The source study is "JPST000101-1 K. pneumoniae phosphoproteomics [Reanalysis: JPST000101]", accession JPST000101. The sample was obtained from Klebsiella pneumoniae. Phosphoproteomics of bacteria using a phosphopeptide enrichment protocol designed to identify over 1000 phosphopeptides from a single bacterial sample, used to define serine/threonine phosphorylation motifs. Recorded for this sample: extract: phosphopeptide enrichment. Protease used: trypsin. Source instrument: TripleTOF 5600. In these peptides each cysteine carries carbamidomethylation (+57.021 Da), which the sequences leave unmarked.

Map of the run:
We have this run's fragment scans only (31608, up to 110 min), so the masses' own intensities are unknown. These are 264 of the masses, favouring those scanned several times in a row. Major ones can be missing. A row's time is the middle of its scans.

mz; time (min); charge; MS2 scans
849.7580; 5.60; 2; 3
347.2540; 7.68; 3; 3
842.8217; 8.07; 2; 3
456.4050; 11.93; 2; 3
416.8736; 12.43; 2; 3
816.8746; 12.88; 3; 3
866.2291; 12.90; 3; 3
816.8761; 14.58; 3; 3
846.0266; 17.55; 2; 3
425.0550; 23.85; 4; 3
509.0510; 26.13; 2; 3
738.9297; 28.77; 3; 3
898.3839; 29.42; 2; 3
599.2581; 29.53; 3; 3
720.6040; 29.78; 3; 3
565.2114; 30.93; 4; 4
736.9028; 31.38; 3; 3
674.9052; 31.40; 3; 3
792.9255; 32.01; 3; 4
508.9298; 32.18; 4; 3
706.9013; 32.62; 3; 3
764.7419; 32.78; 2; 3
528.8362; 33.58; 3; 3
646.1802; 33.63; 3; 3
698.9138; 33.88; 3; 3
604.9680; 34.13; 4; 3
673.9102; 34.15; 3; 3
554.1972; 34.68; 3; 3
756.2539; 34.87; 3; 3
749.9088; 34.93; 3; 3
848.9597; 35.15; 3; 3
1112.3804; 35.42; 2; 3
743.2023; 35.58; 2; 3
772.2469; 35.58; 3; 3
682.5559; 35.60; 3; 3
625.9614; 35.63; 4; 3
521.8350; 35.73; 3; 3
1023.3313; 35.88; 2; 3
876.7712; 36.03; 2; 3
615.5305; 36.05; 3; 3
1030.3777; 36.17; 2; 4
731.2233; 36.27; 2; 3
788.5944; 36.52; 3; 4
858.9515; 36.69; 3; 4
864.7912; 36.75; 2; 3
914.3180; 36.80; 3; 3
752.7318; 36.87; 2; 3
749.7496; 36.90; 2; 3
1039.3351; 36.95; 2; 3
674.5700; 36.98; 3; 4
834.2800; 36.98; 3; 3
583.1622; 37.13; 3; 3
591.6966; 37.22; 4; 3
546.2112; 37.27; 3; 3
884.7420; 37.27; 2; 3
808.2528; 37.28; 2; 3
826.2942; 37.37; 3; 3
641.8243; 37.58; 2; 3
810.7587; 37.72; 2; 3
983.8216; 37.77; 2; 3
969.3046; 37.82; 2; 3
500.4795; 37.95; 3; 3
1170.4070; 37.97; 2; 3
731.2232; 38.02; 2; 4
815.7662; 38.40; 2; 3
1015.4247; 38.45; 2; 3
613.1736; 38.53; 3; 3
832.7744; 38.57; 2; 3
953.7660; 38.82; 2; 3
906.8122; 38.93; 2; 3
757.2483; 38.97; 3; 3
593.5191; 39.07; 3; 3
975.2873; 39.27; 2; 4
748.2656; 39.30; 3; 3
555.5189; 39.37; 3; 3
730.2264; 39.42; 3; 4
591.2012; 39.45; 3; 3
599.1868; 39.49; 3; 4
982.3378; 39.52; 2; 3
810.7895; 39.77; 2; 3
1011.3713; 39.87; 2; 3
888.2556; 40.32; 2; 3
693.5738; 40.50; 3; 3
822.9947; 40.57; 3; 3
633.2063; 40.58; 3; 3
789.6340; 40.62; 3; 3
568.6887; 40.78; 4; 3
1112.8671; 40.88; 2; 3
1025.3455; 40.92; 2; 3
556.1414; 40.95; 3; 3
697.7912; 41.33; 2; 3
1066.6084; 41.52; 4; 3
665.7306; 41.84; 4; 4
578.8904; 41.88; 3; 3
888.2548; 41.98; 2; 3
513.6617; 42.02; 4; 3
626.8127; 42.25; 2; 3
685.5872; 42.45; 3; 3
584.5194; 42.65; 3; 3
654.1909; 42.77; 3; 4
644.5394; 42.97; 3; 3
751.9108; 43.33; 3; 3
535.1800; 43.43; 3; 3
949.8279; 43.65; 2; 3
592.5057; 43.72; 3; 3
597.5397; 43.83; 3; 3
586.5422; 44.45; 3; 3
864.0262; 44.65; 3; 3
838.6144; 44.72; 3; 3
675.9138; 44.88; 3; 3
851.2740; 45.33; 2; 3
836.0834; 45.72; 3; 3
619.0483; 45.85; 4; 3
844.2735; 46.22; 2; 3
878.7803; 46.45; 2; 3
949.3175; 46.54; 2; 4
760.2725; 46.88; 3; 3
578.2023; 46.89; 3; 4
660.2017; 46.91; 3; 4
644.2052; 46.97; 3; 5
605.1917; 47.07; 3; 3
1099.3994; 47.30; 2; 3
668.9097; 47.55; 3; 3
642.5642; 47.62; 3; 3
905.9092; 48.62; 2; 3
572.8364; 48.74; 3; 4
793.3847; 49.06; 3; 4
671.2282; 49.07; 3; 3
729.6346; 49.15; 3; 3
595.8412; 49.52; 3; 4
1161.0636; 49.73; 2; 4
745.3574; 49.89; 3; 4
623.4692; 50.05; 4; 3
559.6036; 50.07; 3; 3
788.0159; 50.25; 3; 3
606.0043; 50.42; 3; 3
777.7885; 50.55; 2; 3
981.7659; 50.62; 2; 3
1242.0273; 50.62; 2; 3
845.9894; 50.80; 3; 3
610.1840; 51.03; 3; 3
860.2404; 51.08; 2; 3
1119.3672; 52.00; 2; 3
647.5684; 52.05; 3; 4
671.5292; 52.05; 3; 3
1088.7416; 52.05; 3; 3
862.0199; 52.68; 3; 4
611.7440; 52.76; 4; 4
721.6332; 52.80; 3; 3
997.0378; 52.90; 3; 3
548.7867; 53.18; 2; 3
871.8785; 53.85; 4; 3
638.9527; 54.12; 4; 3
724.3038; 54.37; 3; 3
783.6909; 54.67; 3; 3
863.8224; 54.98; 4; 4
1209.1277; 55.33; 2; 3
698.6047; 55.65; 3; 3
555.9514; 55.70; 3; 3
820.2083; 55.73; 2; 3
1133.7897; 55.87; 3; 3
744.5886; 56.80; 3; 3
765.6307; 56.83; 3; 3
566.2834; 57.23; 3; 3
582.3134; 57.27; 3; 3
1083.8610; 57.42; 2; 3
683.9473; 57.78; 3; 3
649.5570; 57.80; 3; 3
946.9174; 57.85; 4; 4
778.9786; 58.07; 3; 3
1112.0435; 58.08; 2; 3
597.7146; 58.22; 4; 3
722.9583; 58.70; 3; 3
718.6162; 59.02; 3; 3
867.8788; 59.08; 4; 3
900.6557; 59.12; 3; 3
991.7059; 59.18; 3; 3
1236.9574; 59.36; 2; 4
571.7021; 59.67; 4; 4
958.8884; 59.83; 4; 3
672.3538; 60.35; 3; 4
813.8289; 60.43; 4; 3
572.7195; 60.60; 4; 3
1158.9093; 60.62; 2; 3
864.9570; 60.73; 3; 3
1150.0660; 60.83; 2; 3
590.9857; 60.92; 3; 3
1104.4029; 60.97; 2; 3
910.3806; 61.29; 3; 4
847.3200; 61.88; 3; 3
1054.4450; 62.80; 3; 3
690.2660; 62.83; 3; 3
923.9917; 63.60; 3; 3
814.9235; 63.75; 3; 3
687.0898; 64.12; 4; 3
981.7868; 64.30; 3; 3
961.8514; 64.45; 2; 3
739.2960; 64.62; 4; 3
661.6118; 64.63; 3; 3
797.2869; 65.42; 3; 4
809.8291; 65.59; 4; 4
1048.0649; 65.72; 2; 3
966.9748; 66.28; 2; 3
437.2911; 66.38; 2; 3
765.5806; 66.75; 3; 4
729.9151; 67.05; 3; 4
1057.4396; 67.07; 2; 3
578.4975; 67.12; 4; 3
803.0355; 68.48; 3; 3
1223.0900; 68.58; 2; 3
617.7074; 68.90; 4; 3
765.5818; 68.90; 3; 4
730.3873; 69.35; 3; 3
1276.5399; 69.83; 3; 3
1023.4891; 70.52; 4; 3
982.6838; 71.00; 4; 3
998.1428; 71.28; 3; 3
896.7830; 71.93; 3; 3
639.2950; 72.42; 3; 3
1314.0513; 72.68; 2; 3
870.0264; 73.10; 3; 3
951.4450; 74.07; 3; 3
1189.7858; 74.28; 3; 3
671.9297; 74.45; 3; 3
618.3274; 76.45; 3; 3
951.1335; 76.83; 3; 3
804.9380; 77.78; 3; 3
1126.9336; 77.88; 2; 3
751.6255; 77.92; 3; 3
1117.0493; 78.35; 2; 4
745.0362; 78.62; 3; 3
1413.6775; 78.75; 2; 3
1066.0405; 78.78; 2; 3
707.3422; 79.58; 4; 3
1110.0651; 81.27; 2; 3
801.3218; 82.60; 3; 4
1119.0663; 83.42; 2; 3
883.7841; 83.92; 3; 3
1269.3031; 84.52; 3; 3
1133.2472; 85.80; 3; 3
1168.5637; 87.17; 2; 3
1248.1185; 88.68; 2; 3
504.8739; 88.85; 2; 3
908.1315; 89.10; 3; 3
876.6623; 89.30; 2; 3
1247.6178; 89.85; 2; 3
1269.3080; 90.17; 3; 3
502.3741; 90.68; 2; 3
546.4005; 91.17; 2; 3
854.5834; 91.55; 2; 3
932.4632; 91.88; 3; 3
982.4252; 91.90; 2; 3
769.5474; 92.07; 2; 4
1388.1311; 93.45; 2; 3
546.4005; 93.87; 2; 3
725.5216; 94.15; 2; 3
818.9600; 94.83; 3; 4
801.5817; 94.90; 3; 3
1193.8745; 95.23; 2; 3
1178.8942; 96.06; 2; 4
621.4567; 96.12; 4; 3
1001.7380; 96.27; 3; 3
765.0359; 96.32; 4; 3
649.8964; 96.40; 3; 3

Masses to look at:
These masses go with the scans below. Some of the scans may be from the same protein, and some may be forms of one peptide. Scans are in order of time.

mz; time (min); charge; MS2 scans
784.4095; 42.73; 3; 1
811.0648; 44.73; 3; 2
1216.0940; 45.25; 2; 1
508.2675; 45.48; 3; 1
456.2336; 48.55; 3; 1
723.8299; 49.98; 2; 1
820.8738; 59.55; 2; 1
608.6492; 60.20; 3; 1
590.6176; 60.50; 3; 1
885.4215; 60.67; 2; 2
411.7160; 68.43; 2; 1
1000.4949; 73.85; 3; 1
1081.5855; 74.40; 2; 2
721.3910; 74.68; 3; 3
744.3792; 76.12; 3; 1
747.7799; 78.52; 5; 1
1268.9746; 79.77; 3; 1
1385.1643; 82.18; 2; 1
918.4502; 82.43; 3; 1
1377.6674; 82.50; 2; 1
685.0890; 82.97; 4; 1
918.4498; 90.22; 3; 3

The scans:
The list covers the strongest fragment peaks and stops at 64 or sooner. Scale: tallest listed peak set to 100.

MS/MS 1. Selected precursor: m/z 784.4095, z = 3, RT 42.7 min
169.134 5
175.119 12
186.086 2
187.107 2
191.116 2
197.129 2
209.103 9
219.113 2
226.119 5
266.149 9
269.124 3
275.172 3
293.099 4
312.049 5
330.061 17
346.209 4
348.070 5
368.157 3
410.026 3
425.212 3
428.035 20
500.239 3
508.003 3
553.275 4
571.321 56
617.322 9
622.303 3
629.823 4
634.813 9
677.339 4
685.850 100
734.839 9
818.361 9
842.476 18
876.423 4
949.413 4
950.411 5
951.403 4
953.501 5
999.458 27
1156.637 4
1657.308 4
Fragment annotation: 275.172 [y3 +GAK]; 346.209 [y4 +A]; 571.321 [y6 +PQ]; 842.476 [y9 +GTI]; 1156.637 [y12 +SVQ]; 553.275 [b5]; 999.458 [b9]; 500.239 [b9++]; 953.501 [y10-NH3]; 269.124 [int(GNP)]; 425.212 [int(PQAGA)]
Top candidate: SQTVHFQGNPVSVQGTIPQAGAK 90%
Source protein: Thiol peroxidase (tpx, A0A377X3Y8)

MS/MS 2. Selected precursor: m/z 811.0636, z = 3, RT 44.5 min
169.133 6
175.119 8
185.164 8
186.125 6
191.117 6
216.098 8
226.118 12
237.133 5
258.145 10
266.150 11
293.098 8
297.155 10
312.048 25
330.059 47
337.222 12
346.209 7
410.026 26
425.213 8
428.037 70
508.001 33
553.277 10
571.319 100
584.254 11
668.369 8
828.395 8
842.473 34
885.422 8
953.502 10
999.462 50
Against scan 1, the neutral mass is about 79.96 Da heavier. Shared peaks include that scan's b5, b9, y4, y6 and y9.
Fragment annotation: 346.209 [y4]; 571.319 [y6 +PQ]; 842.473 [y9 +GTI]; 216.098 [b2 +SQ]; 553.277 [b5 +TVH]; 828.395 [b7 +FQ]; 885.422 [b8 +G]; 999.462 [b9 +N]; 258.145 [y3-NH3]; 953.502 [y10-NH3]; 226.118 [int(PQ)]; 237.133 [int(VH)]; 297.155 [int(PQA)]; 425.213 [int(PQAGA)]
Top candidate: SQTVHFQGNPVS(+79.97)VQGTIPQAGAK 90%
Source protein: Thiol peroxidase (tpx, A0A377X3Y8)

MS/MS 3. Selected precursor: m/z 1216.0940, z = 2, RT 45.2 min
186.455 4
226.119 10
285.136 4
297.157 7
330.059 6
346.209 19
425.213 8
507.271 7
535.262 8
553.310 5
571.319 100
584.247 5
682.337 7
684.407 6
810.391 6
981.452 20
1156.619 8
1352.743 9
Relative to scan 1, this peptide measures about 79.97 Da heavier. The peaks in common include that scan's y4, y6 and y12.
Fragment annotation: 346.209 [y4]; 571.319 [y6 +PQ]; 684.407 [y7 +I]; 1156.619 [y12]; 1352.743 [y14 +PV]; 535.262 [b5-H3PO4]; 682.337 [b6-H3PO4]; 810.391 [b7-H3PO4]; 981.452 [b9-H3PO4]; 226.119 [int(PQ)]; 285.136 [int(HF)]; 297.157 [int(PQA)]; 425.213 [int(PQAGA)]
Top candidate: S(+79.97)QTVHFQGNPVSVQGTIPQAGAK 55%; alternatively SQT(+79.97)VHFQGNPVSVQGTIPQAGAK 35%
Source protein: Thiol peroxidase (tpx, A0A377X3Y8)

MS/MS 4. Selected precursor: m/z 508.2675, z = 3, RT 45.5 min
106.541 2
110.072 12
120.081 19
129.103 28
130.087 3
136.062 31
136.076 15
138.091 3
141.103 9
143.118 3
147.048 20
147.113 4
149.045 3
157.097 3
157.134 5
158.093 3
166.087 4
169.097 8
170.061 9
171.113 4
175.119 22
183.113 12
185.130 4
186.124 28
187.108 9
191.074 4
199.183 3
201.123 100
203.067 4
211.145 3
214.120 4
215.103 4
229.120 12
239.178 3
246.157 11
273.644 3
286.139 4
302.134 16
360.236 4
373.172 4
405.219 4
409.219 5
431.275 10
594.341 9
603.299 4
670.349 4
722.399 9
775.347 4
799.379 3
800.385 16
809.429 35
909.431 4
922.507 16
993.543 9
Fragment annotation: 175.119 [y1 +R]; 360.236 [y3 +GK]; 431.275 [y4 +A]; 594.341 [y5 +Y]; 722.399 [y6 +Q]; 809.429 [y7 +S]; 405.219 [y7++]; 922.507 [y8 +L]; 993.543 [y9 +A]; 229.120 [b2 +DL]; 158.093 [y1-NH3]; 201.123 [a2]; 143.118 [int(VA-CO)]; 157.134 [int(AL-CO)]; 171.113 [int(VA)]; 185.130 [int(AL)]; 186.124 [int(GK)]; 187.108 [int(DV-CO)]; 203.067 [int(SD)]; 215.103 [int(DV)]; 286.139 [int(DVA)]; 302.134 [int(SDV)]; 373.172 [int(SDVA)]; 136.076 [Y immonium]
Top candidate: DLSDVALSQYAGKR 99%
Source protein: Thiol peroxidase (tpx, A0A377X3Y8)

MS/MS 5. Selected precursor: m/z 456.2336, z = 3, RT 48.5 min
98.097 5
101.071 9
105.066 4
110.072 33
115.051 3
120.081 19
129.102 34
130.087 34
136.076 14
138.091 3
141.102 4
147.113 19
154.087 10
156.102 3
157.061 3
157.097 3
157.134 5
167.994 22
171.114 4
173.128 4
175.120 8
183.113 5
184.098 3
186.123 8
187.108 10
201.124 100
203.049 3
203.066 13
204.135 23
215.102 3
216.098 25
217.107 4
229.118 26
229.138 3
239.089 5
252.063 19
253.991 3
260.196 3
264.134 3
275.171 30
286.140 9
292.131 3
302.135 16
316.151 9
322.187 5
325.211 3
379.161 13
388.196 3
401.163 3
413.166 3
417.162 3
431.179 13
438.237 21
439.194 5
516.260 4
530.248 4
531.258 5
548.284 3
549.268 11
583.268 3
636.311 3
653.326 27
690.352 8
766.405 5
Relative to scan 4, the neutral mass is about 156.10 Da lighter. Recurring here: scan 4's b2. Shifted by that mass: scan 4's y3 to 204.135 (y2 here), y4 to 275.171 (y3 here), y5 to 438.237 (y4 here), y7 to 653.326 (y6 here), y8 to 766.405 (y7 here).
Fragment annotation: 147.113 [y1 +K]; 204.135 [y2 +G]; 275.171 [y3 +A]; 138.091 [y3++]; 438.237 [y4 +Y]; 653.326 [y6 +SQ]; 766.405 [y7 +L]; 229.118 [b2 +DL]; 316.151 [b3 +S]; 431.179 [b4 +D]; 530.248 [b5 +V]; 129.102 [y1-H2O]; 130.087 [y1-NH3]; 186.123 [y2-H2O]; 187.108 [y2-NH3]; 549.268 [y5-NH3]; 413.166 [b4-H2O]; 583.268 [b6-H2O]; 201.124 [a2]; 171.114 [int(VA)]; 203.066 [int(SD)]; 215.102 [int(DV)]; 216.098 [int(SQ)]; 264.134 [int(QY-CO)]; 286.140 [int(DVA)]; 292.131 [int(QY)]; 302.135 [int(SDV)]; 379.161 [int(SQY)]; 101.071 [Q immonium]; 136.076 [Y immonium]
Top candidate: DLSDVALSQYAGK 99%
Source protein: Thiol peroxidase (tpx, A0A377X3Y8)

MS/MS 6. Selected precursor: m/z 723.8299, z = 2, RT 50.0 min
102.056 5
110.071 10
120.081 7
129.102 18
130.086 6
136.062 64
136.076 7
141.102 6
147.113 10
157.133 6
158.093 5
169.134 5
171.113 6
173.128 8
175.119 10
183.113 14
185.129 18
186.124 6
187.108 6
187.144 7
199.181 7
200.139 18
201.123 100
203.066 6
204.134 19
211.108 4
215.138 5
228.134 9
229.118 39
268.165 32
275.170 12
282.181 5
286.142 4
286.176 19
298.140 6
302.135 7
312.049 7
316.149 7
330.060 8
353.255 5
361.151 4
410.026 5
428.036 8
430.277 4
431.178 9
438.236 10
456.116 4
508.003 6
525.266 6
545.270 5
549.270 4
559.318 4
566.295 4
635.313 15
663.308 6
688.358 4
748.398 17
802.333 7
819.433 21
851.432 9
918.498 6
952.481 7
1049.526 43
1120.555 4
Compared with scan 5, this peptide measures about 79.97 Da heavier. Recurring here: that scan's b2, b3, b4, y1, y2, y3 and y4.
Fragment annotation: 147.113 [y1 +K]; 204.134 [y2 +G]; 275.170 [y3 +A]; 438.236 [y4 +Y]; 566.295 [y5 +Q]; 229.118 [b2 +DL]; 316.149 [b3 +S]; 431.178 [b4 +D]; 129.102 [y1-H2O]; 130.086 [y1-NH3]; 186.124 [y2-H2O]; 187.108 [y2-NH3]; 549.270 [y5-NH3]; 635.313 [y6-H3PO4]; 748.398 [y7-H3PO4]; 819.433 [y8-H3PO4]; 918.498 [y9-H3PO4]; 1120.555 [y11-H3PO4]; 211.108 [b2-H2O]; 298.140 [b3-H2O]; 201.123 [a2]; 171.113 [int(VA)]; 203.066 [int(SD)]; 286.142 [int(DVA)]; 302.135 [int(SDV)]; 136.076 [Y immonium]
Top candidate: DLSDVALS(+79.97)QYAGK 99%
Source protein: Thiol peroxidase (tpx, A0A377X3Y8)
Likely co-fragmented peptide: LATLPTYEEAIAR, 2+, precursor 724.39. Ions: 175.119 [y1]; 185.129 [b2]; 286.176 [b3]; 430.277 [y4]; 559.318 [y5]; 688.358 [y6]; 1049.526 [y9]

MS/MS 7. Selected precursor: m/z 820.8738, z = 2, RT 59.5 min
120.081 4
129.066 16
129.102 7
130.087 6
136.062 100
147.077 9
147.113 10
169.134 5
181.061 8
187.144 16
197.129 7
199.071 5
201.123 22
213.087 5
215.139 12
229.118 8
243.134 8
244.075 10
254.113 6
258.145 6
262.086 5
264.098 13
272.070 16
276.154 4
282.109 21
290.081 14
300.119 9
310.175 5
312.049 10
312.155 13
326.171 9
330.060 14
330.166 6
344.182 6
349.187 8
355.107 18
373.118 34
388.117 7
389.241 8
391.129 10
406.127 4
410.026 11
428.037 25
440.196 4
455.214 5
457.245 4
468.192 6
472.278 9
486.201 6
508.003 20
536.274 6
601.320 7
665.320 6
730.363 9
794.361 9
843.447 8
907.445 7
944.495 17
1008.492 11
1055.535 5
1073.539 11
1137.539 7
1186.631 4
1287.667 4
Fragment annotation: 147.113 [y1 +K]; 276.154 [y2 +E]; 389.241 [y3 +L]; 536.274 [y4 +M(+15.99)]; 665.320 [y5 +E]; 794.361 [y6 +E]; 907.445 [y7 +L]; 1008.492 [y8 +T]; 1137.539 [y9 +E]; 290.081 [b2 +EC]; 391.129 [b3 +T]; 129.102 [y1-H2O]; 130.087 [y1-NH3]; 258.145 [y2-H2O]; 472.278 [y4-CH4SO]; 601.320 [y5-CH4SO]; 730.363 [y6-CH4SO]; 843.447 [y7-CH4SO]; 944.495 [y8-CH4SO]; 1073.539 [y9-CH4SO]; 1287.667 [y11-CH4SO]; 272.070 [b2-H2O]; 373.118 [b3-H2O]; 486.201 [b4-H2O]; 262.086 [a2]; 326.171 [int(TLE-H2O)]; 344.182 [int(TLE)]; 388.117 [int(EEM(+15.99)-H2O)]; 406.127 [int(EEM(+15.99))]
Top candidate: ECTLETLEEM(+15.99)LEK 99%
Source protein: DNA-binding protein (hns_2, A0A0V9HIE4)

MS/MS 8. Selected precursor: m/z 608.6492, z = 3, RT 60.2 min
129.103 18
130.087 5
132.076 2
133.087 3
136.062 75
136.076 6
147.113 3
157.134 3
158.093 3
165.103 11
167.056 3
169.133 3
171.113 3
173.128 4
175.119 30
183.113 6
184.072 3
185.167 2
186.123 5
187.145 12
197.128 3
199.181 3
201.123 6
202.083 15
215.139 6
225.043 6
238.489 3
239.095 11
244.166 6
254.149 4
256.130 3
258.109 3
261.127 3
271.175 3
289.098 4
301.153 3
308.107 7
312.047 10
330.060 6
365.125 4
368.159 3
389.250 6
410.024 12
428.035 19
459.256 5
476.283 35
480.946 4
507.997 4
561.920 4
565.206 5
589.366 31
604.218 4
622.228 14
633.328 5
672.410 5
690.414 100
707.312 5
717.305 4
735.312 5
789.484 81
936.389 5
Fragment annotation: 175.119 [y1 +R]; 389.250 [y3 +TL]; 476.283 [y4 +S]; 589.366 [y5 +L]; 690.414 [y6 +T]; 789.484 [y7 +V]; 308.107 [b2 +FC]; 365.125 [b3 +G]; 565.206 [b5 +AE]; 622.228 [b6 +G]; 735.312 [b7 +L]; 936.389 [b9 +SN]; 158.093 [y1-NH3]; 271.175 [y2-NH3]; 186.123 [y3-H2O++]; 459.256 [y4-NH3]; 672.410 [y6-H2O]; 604.218 [b6-H2O]; 717.305 [b7-H2O]; 171.113 [int(GL)]; 173.128 [int(LS-CO)]; 183.113 [int(LS-H2O)]; 184.072 [int(SN-H2O)]; 187.145 [int(TL-CO)]; 197.128 [int(TL-H2O)]; 201.123 [int(LS)]; 202.083 [int(SN)]; 215.139 [int(TL)]; 258.109 [int(GAE)]; 289.098 [int(CGA)]; 301.153 [int(SNV)]
Top candidate: FCGAEGLSNVVTLSTLR 99%
Source protein: Thiol peroxidase (tpx, A0A377X3Y8)

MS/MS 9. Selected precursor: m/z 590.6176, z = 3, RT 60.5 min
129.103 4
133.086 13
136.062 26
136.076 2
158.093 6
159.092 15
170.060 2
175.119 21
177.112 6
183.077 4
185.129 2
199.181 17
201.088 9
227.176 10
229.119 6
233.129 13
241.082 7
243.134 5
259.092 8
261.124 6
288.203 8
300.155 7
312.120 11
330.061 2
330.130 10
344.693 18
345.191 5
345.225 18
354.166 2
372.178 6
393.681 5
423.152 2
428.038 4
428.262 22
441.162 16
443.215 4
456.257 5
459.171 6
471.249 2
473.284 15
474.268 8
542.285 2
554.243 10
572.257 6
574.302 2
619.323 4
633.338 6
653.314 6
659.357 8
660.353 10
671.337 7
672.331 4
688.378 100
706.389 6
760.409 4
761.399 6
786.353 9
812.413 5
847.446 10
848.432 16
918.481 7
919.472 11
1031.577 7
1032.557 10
Fragment annotation: 175.119 [y1 +R]; 288.203 [y2 +L]; 786.353 [y6]; 393.681 [y6++]; 201.088 [b2 +EA]; 330.130 [b3 +E]; 459.171 [b4 +E]; 572.257 [b5 +L]; 158.093 [y1-NH3]; 428.262 [y4-H3PO4]; 688.378 [y6-H3PO4]; 344.693 [y6-H3PO4++]; 183.077 [b2-H2O]; 312.120 [b3-H2O]; 441.162 [b4-H2O]; 554.243 [b5-H2O]; 653.314 [b6-H2O]; 185.129 [int(AI)]; 229.119 [int(VE)]; 233.129 [int(PY-CO)]; 241.082 [int(EE-H2O)]; 243.134 [int(EL)]; 259.092 [int(EE)]; 261.124 [int(PY)]; 300.155 [int(VEA)]; 354.166 [int(EEL-H2O)]; 372.178 [int(EEL)]; 443.215 [int(AEEL)]; 471.249 [int(EELV)]; 136.076 [Y immonium]
Top candidate: EAEELVEAIPYAS(+79.97)LR 99%
Source protein: Alpha/beta hydrolase (hsaD, A0A060VHX3)

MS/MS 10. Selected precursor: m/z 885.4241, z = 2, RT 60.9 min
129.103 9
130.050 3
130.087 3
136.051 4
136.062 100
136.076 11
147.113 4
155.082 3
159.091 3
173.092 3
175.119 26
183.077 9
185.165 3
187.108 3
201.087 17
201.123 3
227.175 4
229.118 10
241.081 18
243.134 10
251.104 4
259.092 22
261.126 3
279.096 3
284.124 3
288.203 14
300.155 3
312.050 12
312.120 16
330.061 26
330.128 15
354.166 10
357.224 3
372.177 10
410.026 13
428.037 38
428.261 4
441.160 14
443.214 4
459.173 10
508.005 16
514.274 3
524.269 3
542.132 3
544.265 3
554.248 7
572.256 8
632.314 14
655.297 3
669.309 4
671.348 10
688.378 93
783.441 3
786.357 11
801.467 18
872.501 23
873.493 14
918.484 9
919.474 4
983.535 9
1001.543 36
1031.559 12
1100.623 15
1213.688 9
The same neutral mass as scan 9, at another charge and at about the same time. The peaks in common include that scan's b2, b3, b4, b5, y1, y2 and y6.
Fragment annotation: 175.119 [y1 +R]; 288.203 [y2 +L]; 786.357 [y6]; 201.087 [b2 +EA]; 330.128 [b3 +E]; 459.173 [b4 +E]; 572.256 [b5 +L]; 357.224 [y3-H3PO4]; 428.261 [y4-H3PO4]; 688.378 [y6-H3PO4]; 801.467 [y7-H3PO4]; 872.501 [y8-H3PO4]; 1001.543 [y9-H3PO4]; 1213.688 [y11-H3PO4]; 183.077 [b2-H2O]; 312.120 [b3-H2O]; 441.160 [b4-H2O]; 554.248 [b5-H2O]; 173.092 [a2]; 544.265 [a5]; 201.123 [int(VE-CO)]; 229.118 [int(VE)]; 241.081 [int(EE-H2O)]; 243.134 [int(EL)]; 259.092 [int(EE)]; 261.126 [int(PY)]; 300.155 [int(VEA)]; 354.166 [int(EEL-H2O)]; 372.177 [int(EEL)]; 443.214 [int(AEEL)]; 136.076 [Y immonium]
Top candidate: EAEELVEAIPYAS(+79.97)LR 99%
Source protein: Alpha/beta hydrolase (hsaD, A0A060VHX3)

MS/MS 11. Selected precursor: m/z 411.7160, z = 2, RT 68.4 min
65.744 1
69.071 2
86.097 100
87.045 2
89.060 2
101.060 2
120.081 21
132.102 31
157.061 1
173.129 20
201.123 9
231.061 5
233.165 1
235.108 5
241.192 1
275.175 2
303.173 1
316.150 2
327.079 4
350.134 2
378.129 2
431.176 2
Fragment annotation: 132.102 [y1 +I]; 201.123 [b2 +SL]; 316.150 [b3 +D]; 431.176 [b4 +D]; 173.129 [a2]; 231.061 [int(DD)]; 378.129 [int(DDF)]; 86.097 [L/I immonium]; 120.081 [F immonium]
Top candidate: SLDDFLI 95%
Source protein: DNA-binding protein (hns_2, A0A0V9HIE4)

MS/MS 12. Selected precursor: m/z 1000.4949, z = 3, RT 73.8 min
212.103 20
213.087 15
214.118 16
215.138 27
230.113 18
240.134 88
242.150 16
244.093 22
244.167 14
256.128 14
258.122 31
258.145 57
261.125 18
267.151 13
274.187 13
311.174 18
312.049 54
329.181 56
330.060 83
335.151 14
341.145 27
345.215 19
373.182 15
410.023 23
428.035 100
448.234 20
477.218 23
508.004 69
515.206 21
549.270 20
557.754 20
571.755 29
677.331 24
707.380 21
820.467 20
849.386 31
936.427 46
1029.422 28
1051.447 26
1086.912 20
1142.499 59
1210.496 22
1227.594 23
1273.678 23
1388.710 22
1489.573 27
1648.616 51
Fragment annotation: 707.380 [y7]; 820.467 [y8 +L]; 1273.678 [y12]; 1388.710 [y13 +D]; 242.150 [b2 +LQ]; 1029.422 [b7]; 515.206 [b7++]; 1142.499 [b8 +L]; 571.755 [b8++]
Top candidate: LQQY(+79.97)REMLIADGIDPNELLSTMAAVK 90%
Source protein: DNA-binding protein (hns_2, A0A0V9HIE4)

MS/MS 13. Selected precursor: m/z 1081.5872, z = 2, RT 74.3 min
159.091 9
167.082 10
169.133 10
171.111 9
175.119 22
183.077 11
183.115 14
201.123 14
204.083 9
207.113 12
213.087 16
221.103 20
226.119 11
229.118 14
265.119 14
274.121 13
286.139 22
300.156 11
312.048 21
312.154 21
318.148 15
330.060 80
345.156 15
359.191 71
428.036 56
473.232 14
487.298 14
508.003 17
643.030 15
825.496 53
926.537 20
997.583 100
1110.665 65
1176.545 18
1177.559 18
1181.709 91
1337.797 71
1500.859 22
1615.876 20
Fragment annotation: 175.119 [y1 +R]; 487.298 [y5]; 825.496 [y9]; 926.537 [y10 +T]; 997.583 [y11 +A]; 1110.665 [y12 +I]; 1181.709 [y13 +A]; 1337.797 [y15 +GV]; 1500.859 [y16 +Y]; 1615.876 [y17 +D]; 345.156 [b4-H2O]; 300.156 [int(LAD)]
Top candidate: GASFLADYGVAIATGPLAGLAAR 90%
Source protein: Thiol peroxidase (tpx, A0A377X3Y8)

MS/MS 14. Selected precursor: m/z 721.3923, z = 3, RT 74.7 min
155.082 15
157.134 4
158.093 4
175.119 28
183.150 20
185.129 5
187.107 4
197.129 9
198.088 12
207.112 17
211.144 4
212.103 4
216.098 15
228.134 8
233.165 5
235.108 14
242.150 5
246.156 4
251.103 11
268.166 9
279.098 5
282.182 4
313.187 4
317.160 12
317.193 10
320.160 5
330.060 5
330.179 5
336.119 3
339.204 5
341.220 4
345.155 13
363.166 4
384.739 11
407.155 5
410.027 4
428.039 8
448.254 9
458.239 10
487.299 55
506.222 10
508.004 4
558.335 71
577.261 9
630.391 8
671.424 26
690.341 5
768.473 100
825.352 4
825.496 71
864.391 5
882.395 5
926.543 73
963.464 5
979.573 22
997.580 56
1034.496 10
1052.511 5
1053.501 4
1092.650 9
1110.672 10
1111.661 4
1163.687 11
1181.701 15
The same neutral mass as scan 13, at another charge and at about the same time. Recurring here: that scan's y1, y5, y9, y10, y11, y12 and y13.
Fragment annotation: 175.119 [y1 +R]; 246.156 [y2 +A]; 317.193 [y3 +A]; 487.299 [y5 +GL]; 558.335 [y6 +A]; 671.424 [y7 +L]; 768.473 [y8 +P]; 384.739 [y8++]; 825.496 [y9 +G]; 926.543 [y10 +T]; 997.580 [y11 +A]; 1110.672 [y12 +I]; 1181.701 [y13 +A]; 216.098 [b3 +GAS]; 363.166 [b4 +F]; 882.395 [b9]; 1052.511 [b11 +VA]; 158.093 [y1-NH3]; 979.573 [y11-H2O]; 1092.650 [y12-H2O]; 1163.687 [y13-H2O]; 198.088 [b3-H2O]; 345.155 [b4-H2O]; 458.239 [b5-H2O]; 864.391 [b9-H2O]; 963.464 [b10-H2O]; 1034.496 [b11-H2O]; 155.082 [int(GP)]; 157.134 [int(LA-CO)]; 183.150 [int(PL-CO)]; 185.129 [int(LA)]; 207.112 [int(SF-CO)]; 211.144 [int(PL)]; 228.134 [int(GVA)]; 235.108 [int(SF)]; 242.150 [int(LAG)]; 251.103 [int(DY-CO)]; 268.166 [int(GPL)]; 279.098 [int(DY)]; 282.182 [int(PLA)]; 313.187 [int(AGLA)]; 320.160 [int(YGV)]; 336.119 [int(DYG)]; 339.204 [int(GPLA)]; 341.220 [int(GVAI)]; 407.155 [int(ADYG)]
Top candidate: GASFLADYGVAIATGPLAGLAAR 99%
Source protein: Thiol peroxidase (tpx, A0A377X3Y8)

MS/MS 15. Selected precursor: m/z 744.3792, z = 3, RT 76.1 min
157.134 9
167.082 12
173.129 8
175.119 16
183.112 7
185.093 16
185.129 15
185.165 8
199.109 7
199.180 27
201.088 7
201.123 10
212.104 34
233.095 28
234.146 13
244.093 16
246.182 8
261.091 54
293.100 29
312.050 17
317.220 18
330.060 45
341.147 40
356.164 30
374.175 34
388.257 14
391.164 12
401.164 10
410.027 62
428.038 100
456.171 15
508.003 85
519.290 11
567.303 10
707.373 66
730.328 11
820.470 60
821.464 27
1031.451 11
Fragment annotation: 246.182 [y2 +VK]; 317.220 [y3 +A]; 388.257 [y4 +A]; 707.373 [y7 +STM]; 820.470 [y8 +L]; 261.091 [b2 +EM]; 374.175 [b3 +L]; 356.164 [b3-H2O]; 233.095 [a2]; 244.093 [int(ADG)]; 341.147 [int(PNE)]; 391.164 [int(STMA)]; 456.171 [int(DPNE)]
Top candidate: EMLIADGIDPNELLSTMAAVK 90%
Source protein: DNA-binding protein (hns_2, A0A0V9HIE4)

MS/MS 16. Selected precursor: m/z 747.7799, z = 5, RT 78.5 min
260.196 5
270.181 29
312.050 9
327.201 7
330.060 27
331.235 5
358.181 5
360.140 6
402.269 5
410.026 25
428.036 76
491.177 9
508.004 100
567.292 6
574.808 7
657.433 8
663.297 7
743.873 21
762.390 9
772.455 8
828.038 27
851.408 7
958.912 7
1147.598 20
Fragment annotation: 260.196 [y2 +LK]; 331.235 [y3 +A]; 402.269 [y4 +A]; 657.433 [y7 +AAL]; 772.455 [y8 +D]; 1147.598 [y11 +PDY]; 270.181 [b3 +AVV]
Top candidate: AVVVIDENDQVVYSQLVNEITEEPDYDAALAALK at M+1 40%; alternatively AVVVIDEN(+0.98)DQVVYSQLVNEITEEPDYDAALAALK 5%; alternatively AVVVIDENDQVVYSQLVN(+0.98)EITEEPDYDAALAALK 5%
Source protein: Thiol peroxidase (tpx, A0A377X3Y8), if the peptide is right

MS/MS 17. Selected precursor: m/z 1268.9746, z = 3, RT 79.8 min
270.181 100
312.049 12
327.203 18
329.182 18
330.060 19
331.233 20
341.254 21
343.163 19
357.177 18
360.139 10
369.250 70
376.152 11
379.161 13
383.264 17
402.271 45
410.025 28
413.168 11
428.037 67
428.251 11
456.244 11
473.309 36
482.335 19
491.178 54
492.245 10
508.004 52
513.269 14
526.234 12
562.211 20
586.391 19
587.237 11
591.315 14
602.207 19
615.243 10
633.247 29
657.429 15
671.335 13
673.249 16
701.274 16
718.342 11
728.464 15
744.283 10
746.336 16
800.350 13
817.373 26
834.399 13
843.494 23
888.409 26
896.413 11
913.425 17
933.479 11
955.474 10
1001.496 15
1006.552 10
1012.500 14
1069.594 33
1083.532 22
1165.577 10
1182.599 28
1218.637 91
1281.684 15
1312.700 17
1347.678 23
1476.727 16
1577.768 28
Fragment annotation: 331.233 [y3 +LKA]; 402.271 [y4 +A]; 473.309 [y5 +A]; 586.391 [y6 +L]; 657.429 [y7 +A]; 728.464 [y8 +A]; 843.494 [y9 +D]; 1006.552 [y10 +Y]; 1218.637 [y12 +PD]; 1347.678 [y13 +E]; 1476.727 [y14 +E]; 1577.768 [y15 +T]; 270.181 [b3 +AVV]; 369.250 [b4 +V]; 482.335 [b5 +I]; 955.474 [b9]; 1083.532 [b10 +Q]; 1182.599 [b11 +V]; 1165.577 [b11-NH3]; 341.254 [a4]; 327.203 [int(QVV)]; 329.182 [int(SQL)]; 343.163 [int(DQV)]; 357.177 [int(NEI)]; 360.139 [int(TEE)]; 376.152 [int(PDY)]; 379.161 [int(YSQ)]; 428.251 [int(SQLV)]; 456.244 [int(LVNE)]; 491.178 [int(PDYD)]; 492.245 [int(YSQL)]; 562.211 [int(PDYDA)]; 633.247 [int(PDYDAA)]
Top candidate: AVVVIDENDQVVYSQLVNEITEEPDYDAALAALKA 99%
Source protein: Thiol peroxidase (tpx, A0A377X3Y8)

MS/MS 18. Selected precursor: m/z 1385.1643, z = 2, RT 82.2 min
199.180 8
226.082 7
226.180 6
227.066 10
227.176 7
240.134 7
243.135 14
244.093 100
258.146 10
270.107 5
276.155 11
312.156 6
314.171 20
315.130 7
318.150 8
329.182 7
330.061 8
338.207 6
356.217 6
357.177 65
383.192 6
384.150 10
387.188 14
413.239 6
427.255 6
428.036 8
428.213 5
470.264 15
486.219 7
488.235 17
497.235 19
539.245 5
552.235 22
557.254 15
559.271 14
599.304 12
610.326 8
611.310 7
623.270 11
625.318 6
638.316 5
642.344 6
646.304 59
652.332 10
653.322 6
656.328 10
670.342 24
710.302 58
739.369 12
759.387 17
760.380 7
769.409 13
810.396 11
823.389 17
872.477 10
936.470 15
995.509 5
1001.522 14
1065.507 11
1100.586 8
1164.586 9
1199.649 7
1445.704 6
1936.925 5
Fragment annotation: 276.155 [y2 +EK]; 552.235 [y4 +M(+15.99)E]; 623.270 [y5 +A]; 710.302 [y6 +S]; 823.389 [y7 +I]; 936.470 [y8 +L]; 1065.507 [y9 +E]; 1164.586 [y10 +V]; 244.093 [b2 +DQ]; 357.177 [b3 +I]; 470.264 [b4 +I]; 599.304 [b5 +E]; 670.342 [b6 +A]; 769.409 [b7 +V]; 258.146 [y2-H2O]; 387.188 [y3-H2O]; 488.235 [y4-CH4SO]; 559.271 [y5-CH4SO]; 646.304 [y6-CH4SO]; 759.387 [y7-CH4SO]; 872.477 [y8-CH4SO]; 1001.522 [y9-CH4SO]; 1100.586 [y10-CH4SO]; 1199.649 [y11-CH4SO]; 1936.925 [y18-CH4SO]; 226.082 [b2-H2O]; 227.066 [b2-NH3]; 652.332 [b6-H2O]; 329.182 [a3]; 642.344 [a6]; 199.180 [int(II-CO)]; 227.176 [int(II)]; 243.135 [int(IE)]; 314.171 [int(IEA)]; 318.150 [int(SVM)]; 338.207 [int(IIE-H2O)]; 356.217 [int(IIE)]; 413.239 [int(IEAV)]; 427.255 [int(IIEA)]
Top candidate: DQIIEAVSAM(+15.99)SVMDVVELISAM(+15.99)EEK 50%; alternatively DQIIEAVSAMSVM(+15.99)DVVELISAM(+15.99)EEK 50%
Source protein: Large ribosomal subunit protein bL12 (rplL, A6TGN9)

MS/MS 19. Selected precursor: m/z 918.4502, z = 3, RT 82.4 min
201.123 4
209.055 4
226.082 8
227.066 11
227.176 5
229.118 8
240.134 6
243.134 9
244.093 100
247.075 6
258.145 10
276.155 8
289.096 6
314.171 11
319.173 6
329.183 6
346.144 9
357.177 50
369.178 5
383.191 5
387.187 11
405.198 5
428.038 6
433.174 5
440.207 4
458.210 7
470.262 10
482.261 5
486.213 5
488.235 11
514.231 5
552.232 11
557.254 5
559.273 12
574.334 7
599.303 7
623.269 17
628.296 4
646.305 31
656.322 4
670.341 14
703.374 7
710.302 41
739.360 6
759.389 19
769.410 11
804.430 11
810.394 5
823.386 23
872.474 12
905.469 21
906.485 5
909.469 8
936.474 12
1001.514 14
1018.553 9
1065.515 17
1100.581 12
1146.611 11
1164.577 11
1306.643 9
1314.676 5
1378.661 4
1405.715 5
Fragment annotation: 276.155 [y2 +EK]; 405.198 [y3 +E]; 552.232 [y4 +M(+15.99)]; 623.269 [y5 +A]; 710.302 [y6 +S]; 823.386 [y7 +I]; 936.474 [y8 +L]; 1065.515 [y9 +E]; 1164.577 [y10 +V]; 244.093 [b2 +DQ]; 357.177 [b3 +I]; 470.262 [b4 +I]; 599.303 [b5 +E]; 670.341 [b6 +A]; 769.410 [b7 +V]; 258.145 [y2-H2O]; 387.187 [y3-H2O]; 488.235 [y4-CH4SO]; 559.273 [y5-CH4SO]; 646.305 [y6-CH4SO]; 759.389 [y7-CH4SO]; 872.474 [y8-CH4SO]; 1001.514 [y9-CH4SO]; 1100.581 [y10-CH4SO]; 1314.676 [y12-CH4SO]; 226.082 [b2-H2O]; 227.066 [b2-NH3]; 909.469 [b9-H2O]; 329.183 [a3]; 201.123 [int(IS)]; 227.176 [int(II)]; 229.118 [int(VE)]; 243.134 [int(IE)]; 247.075 [int(MD)]; 314.171 [int(IEA)]; 346.144 [int(VMD)]; 433.174 [int(SVMD)]
Top candidate: DQIIEAVSAMSVMDVVELISAM(+15.99)EEK 99%
Source protein: Large ribosomal subunit protein bL12 (rplL, A6TGN9)

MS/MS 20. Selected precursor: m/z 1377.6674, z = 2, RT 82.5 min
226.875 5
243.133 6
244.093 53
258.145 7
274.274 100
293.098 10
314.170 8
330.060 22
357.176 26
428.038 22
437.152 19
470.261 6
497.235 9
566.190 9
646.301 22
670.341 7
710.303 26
Fragment annotation: 710.303 [y6]; 244.093 [b2 +DQ]; 357.176 [b3 +I]; 470.261 [b4 +I]; 670.341 [b6 +EA]; 258.145 [y2-H2O]; 646.301 [y6-CH4SO]; 314.170 [int(IEA)]
Top candidate: DQIIEAVSAMSVMDVVELISAM(+15.99)EEK at M+1 55%
Source protein: Large ribosomal subunit protein bL12 (rplL, A6TGN9), if the peptide is right

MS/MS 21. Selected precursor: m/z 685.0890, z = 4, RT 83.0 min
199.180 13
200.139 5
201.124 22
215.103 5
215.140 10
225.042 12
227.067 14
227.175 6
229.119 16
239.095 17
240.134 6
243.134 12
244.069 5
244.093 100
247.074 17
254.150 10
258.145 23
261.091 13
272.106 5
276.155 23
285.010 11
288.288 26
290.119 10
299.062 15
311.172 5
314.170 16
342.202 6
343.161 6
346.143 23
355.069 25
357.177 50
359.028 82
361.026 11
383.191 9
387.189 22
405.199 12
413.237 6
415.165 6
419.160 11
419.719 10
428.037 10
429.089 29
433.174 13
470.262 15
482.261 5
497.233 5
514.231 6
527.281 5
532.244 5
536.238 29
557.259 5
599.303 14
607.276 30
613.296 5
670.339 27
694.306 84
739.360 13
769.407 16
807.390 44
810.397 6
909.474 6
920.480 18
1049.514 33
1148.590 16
Against scan 19, this peptide measures about 16.00 Da lighter. Recurring here: scan 19's b2, b3, b4, b5, b6, b7, y2 and y3. Moved by the same mass: that scan's y4 to 536.238, y5 to 607.276, y6 to 694.306, y7 to 807.390, y8 to 920.480.
Fragment annotation: 276.155 [y2 +EK]; 405.199 [y3 +E]; 536.238 [y4 +M]; 607.276 [y5 +A]; 694.306 [y6 +S]; 807.390 [y7 +I]; 920.480 [y8 +L]; 1049.514 [y9 +E]; 1148.590 [y10 +V]; 244.093 [b2 +DQ]; 357.177 [b3 +I]; 470.262 [b4 +I]; 599.303 [b5 +E]; 670.339 [b6 +A]; 769.407 [b7 +V]; 258.145 [y2-H2O]; 387.189 [y3-H2O]; 227.067 [b2-NH3]; 909.474 [b9-H2O]; 199.180 [int(II-CO)]; 201.124 [int(IS)]; 215.103 [int(DV)]; 215.140 [int(IE-CO)]; 227.175 [int(II)]; 229.119 [int(VE)]; 243.134 [int(IE)]; 247.074 [int(MD)]; 261.091 [int(ME)]; 272.106 [int(SAM-H2O)]; 290.119 [int(SAM)]; 314.170 [int(IEA)]; 342.202 [int(VEL)]; 346.143 [int(VMD)]; 413.237 [int(IEAV)]; 419.160 [int(SAME)]; 433.174 [int(SVMD)]
Top candidate: DQIIEAVSAMSVMDVVELISAMEEK 99%
Source protein: Large ribosomal subunit protein bL12 (rplL, A6TGN9)

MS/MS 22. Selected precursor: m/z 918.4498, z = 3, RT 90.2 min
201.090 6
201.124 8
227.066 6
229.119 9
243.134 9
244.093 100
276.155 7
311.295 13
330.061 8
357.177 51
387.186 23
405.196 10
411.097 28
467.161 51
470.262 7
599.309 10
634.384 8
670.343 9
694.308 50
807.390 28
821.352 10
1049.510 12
Fragment annotation: 276.155 [y2 +EK]; 405.196 [y3 +E]; 694.308 [y6 +SAM]; 807.390 [y7 +I]; 1049.510 [y9 +EL]; 244.093 [b2 +DQ]; 357.177 [b3 +I]; 470.262 [b4 +I]; 599.309 [b5 +E]; 670.343 [b6 +A]; 387.186 [y3-H2O]; 227.066 [b2-NH3]; 201.124 [int(IS)]; 229.119 [int(VE)]; 243.134 [int(IE)]
Top candidate: DQIIEAVSAMSVM(+15.99)DVVELISAMEEK 45%; alternatively DQIIEAVSAM(+15.99)SVMDVVELISAMEEK 45%
Source protein: Large ribosomal subunit protein bL12 (rplL, A6TGN9)

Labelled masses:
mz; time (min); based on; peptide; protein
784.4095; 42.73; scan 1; SQTVHFQGNPVSVQGTIPQAGAK; tpx
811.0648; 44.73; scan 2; SQTVHFQGNPVS(+79.97)VQGTIPQAGAK; tpx
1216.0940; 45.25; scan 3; S(+79.97)QTVHFQGNPVSVQGTIPQAGAK (site uncertain); tpx
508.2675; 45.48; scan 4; DLSDVALSQYAGKR; tpx
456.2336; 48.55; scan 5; DLSDVALSQYAGK; tpx
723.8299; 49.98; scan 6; DLSDVALS(+79.97)QYAGK; tpx
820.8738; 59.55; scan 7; ECTLETLEEM(+15.99)LEK; DNA-binding protein (A0A0V9HIE4)
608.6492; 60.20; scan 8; FCGAEGLSNVVTLSTLR; tpx
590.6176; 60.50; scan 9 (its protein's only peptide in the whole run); EAEELVEAIPYAS(+79.97)LR; hsaD (rests on one peptide)
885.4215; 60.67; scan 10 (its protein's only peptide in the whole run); EAEELVEAIPYAS(+79.97)LR; hsaD (rests on one peptide)
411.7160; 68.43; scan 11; SLDDFLI; DNA-binding protein (A0A0V9HIE4)
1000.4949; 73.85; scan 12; LQQY(+79.97)REMLIADGIDPNELLSTMAAVK; DNA-binding protein (A0A0V9HIE4)
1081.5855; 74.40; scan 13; GASFLADYGVAIATGPLAGLAAR; tpx
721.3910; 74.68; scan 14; GASFLADYGVAIATGPLAGLAAR; tpx
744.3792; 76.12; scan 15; EMLIADGIDPNELLSTMAAVK; DNA-binding protein (A0A0V9HIE4)
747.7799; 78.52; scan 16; AVVVIDENDQVVYSQLVNEITEEPDYDAALAALK at M+1 (only a guess); tpx, if the peptide is right
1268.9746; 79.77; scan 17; AVVVIDENDQVVYSQLVNEITEEPDYDAALAALKA; tpx
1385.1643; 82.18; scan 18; DQIIEAVSAM(+15.99)SVMDVVELISAM(+15.99)EEK (site uncertain); rplL
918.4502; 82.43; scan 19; DQIIEAVSAMSVMDVVELISAM(+15.99)EEK; rplL
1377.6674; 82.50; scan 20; DQIIEAVSAMSVMDVVELISAM(+15.99)EEK at M+1 (uncertain); rplL, if the peptide is right
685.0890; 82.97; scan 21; DQIIEAVSAMSVMDVVELISAMEEK; rplL
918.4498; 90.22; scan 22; DQIIEAVSAMSVM(+15.99)DVVELISAMEEK (site uncertain); rplL

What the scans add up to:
- Scans 1, 2, 3, 4, 5, 6, 8, 13, 14 and 17: 6 peptides of Thiol peroxidase (tpx, A0A377X3Y8). These scans cover residues 2-24, 34-47 and 94-168 of its 168 residues. Scan 16 may belong here too.
- Scans 7, 11, 12 and 15: 4 peptides of DNA-binding protein (hns_2, A0A0V9HIE4). These scans cover residues 20-32, 58-83 and 129-135 of its 135 residues.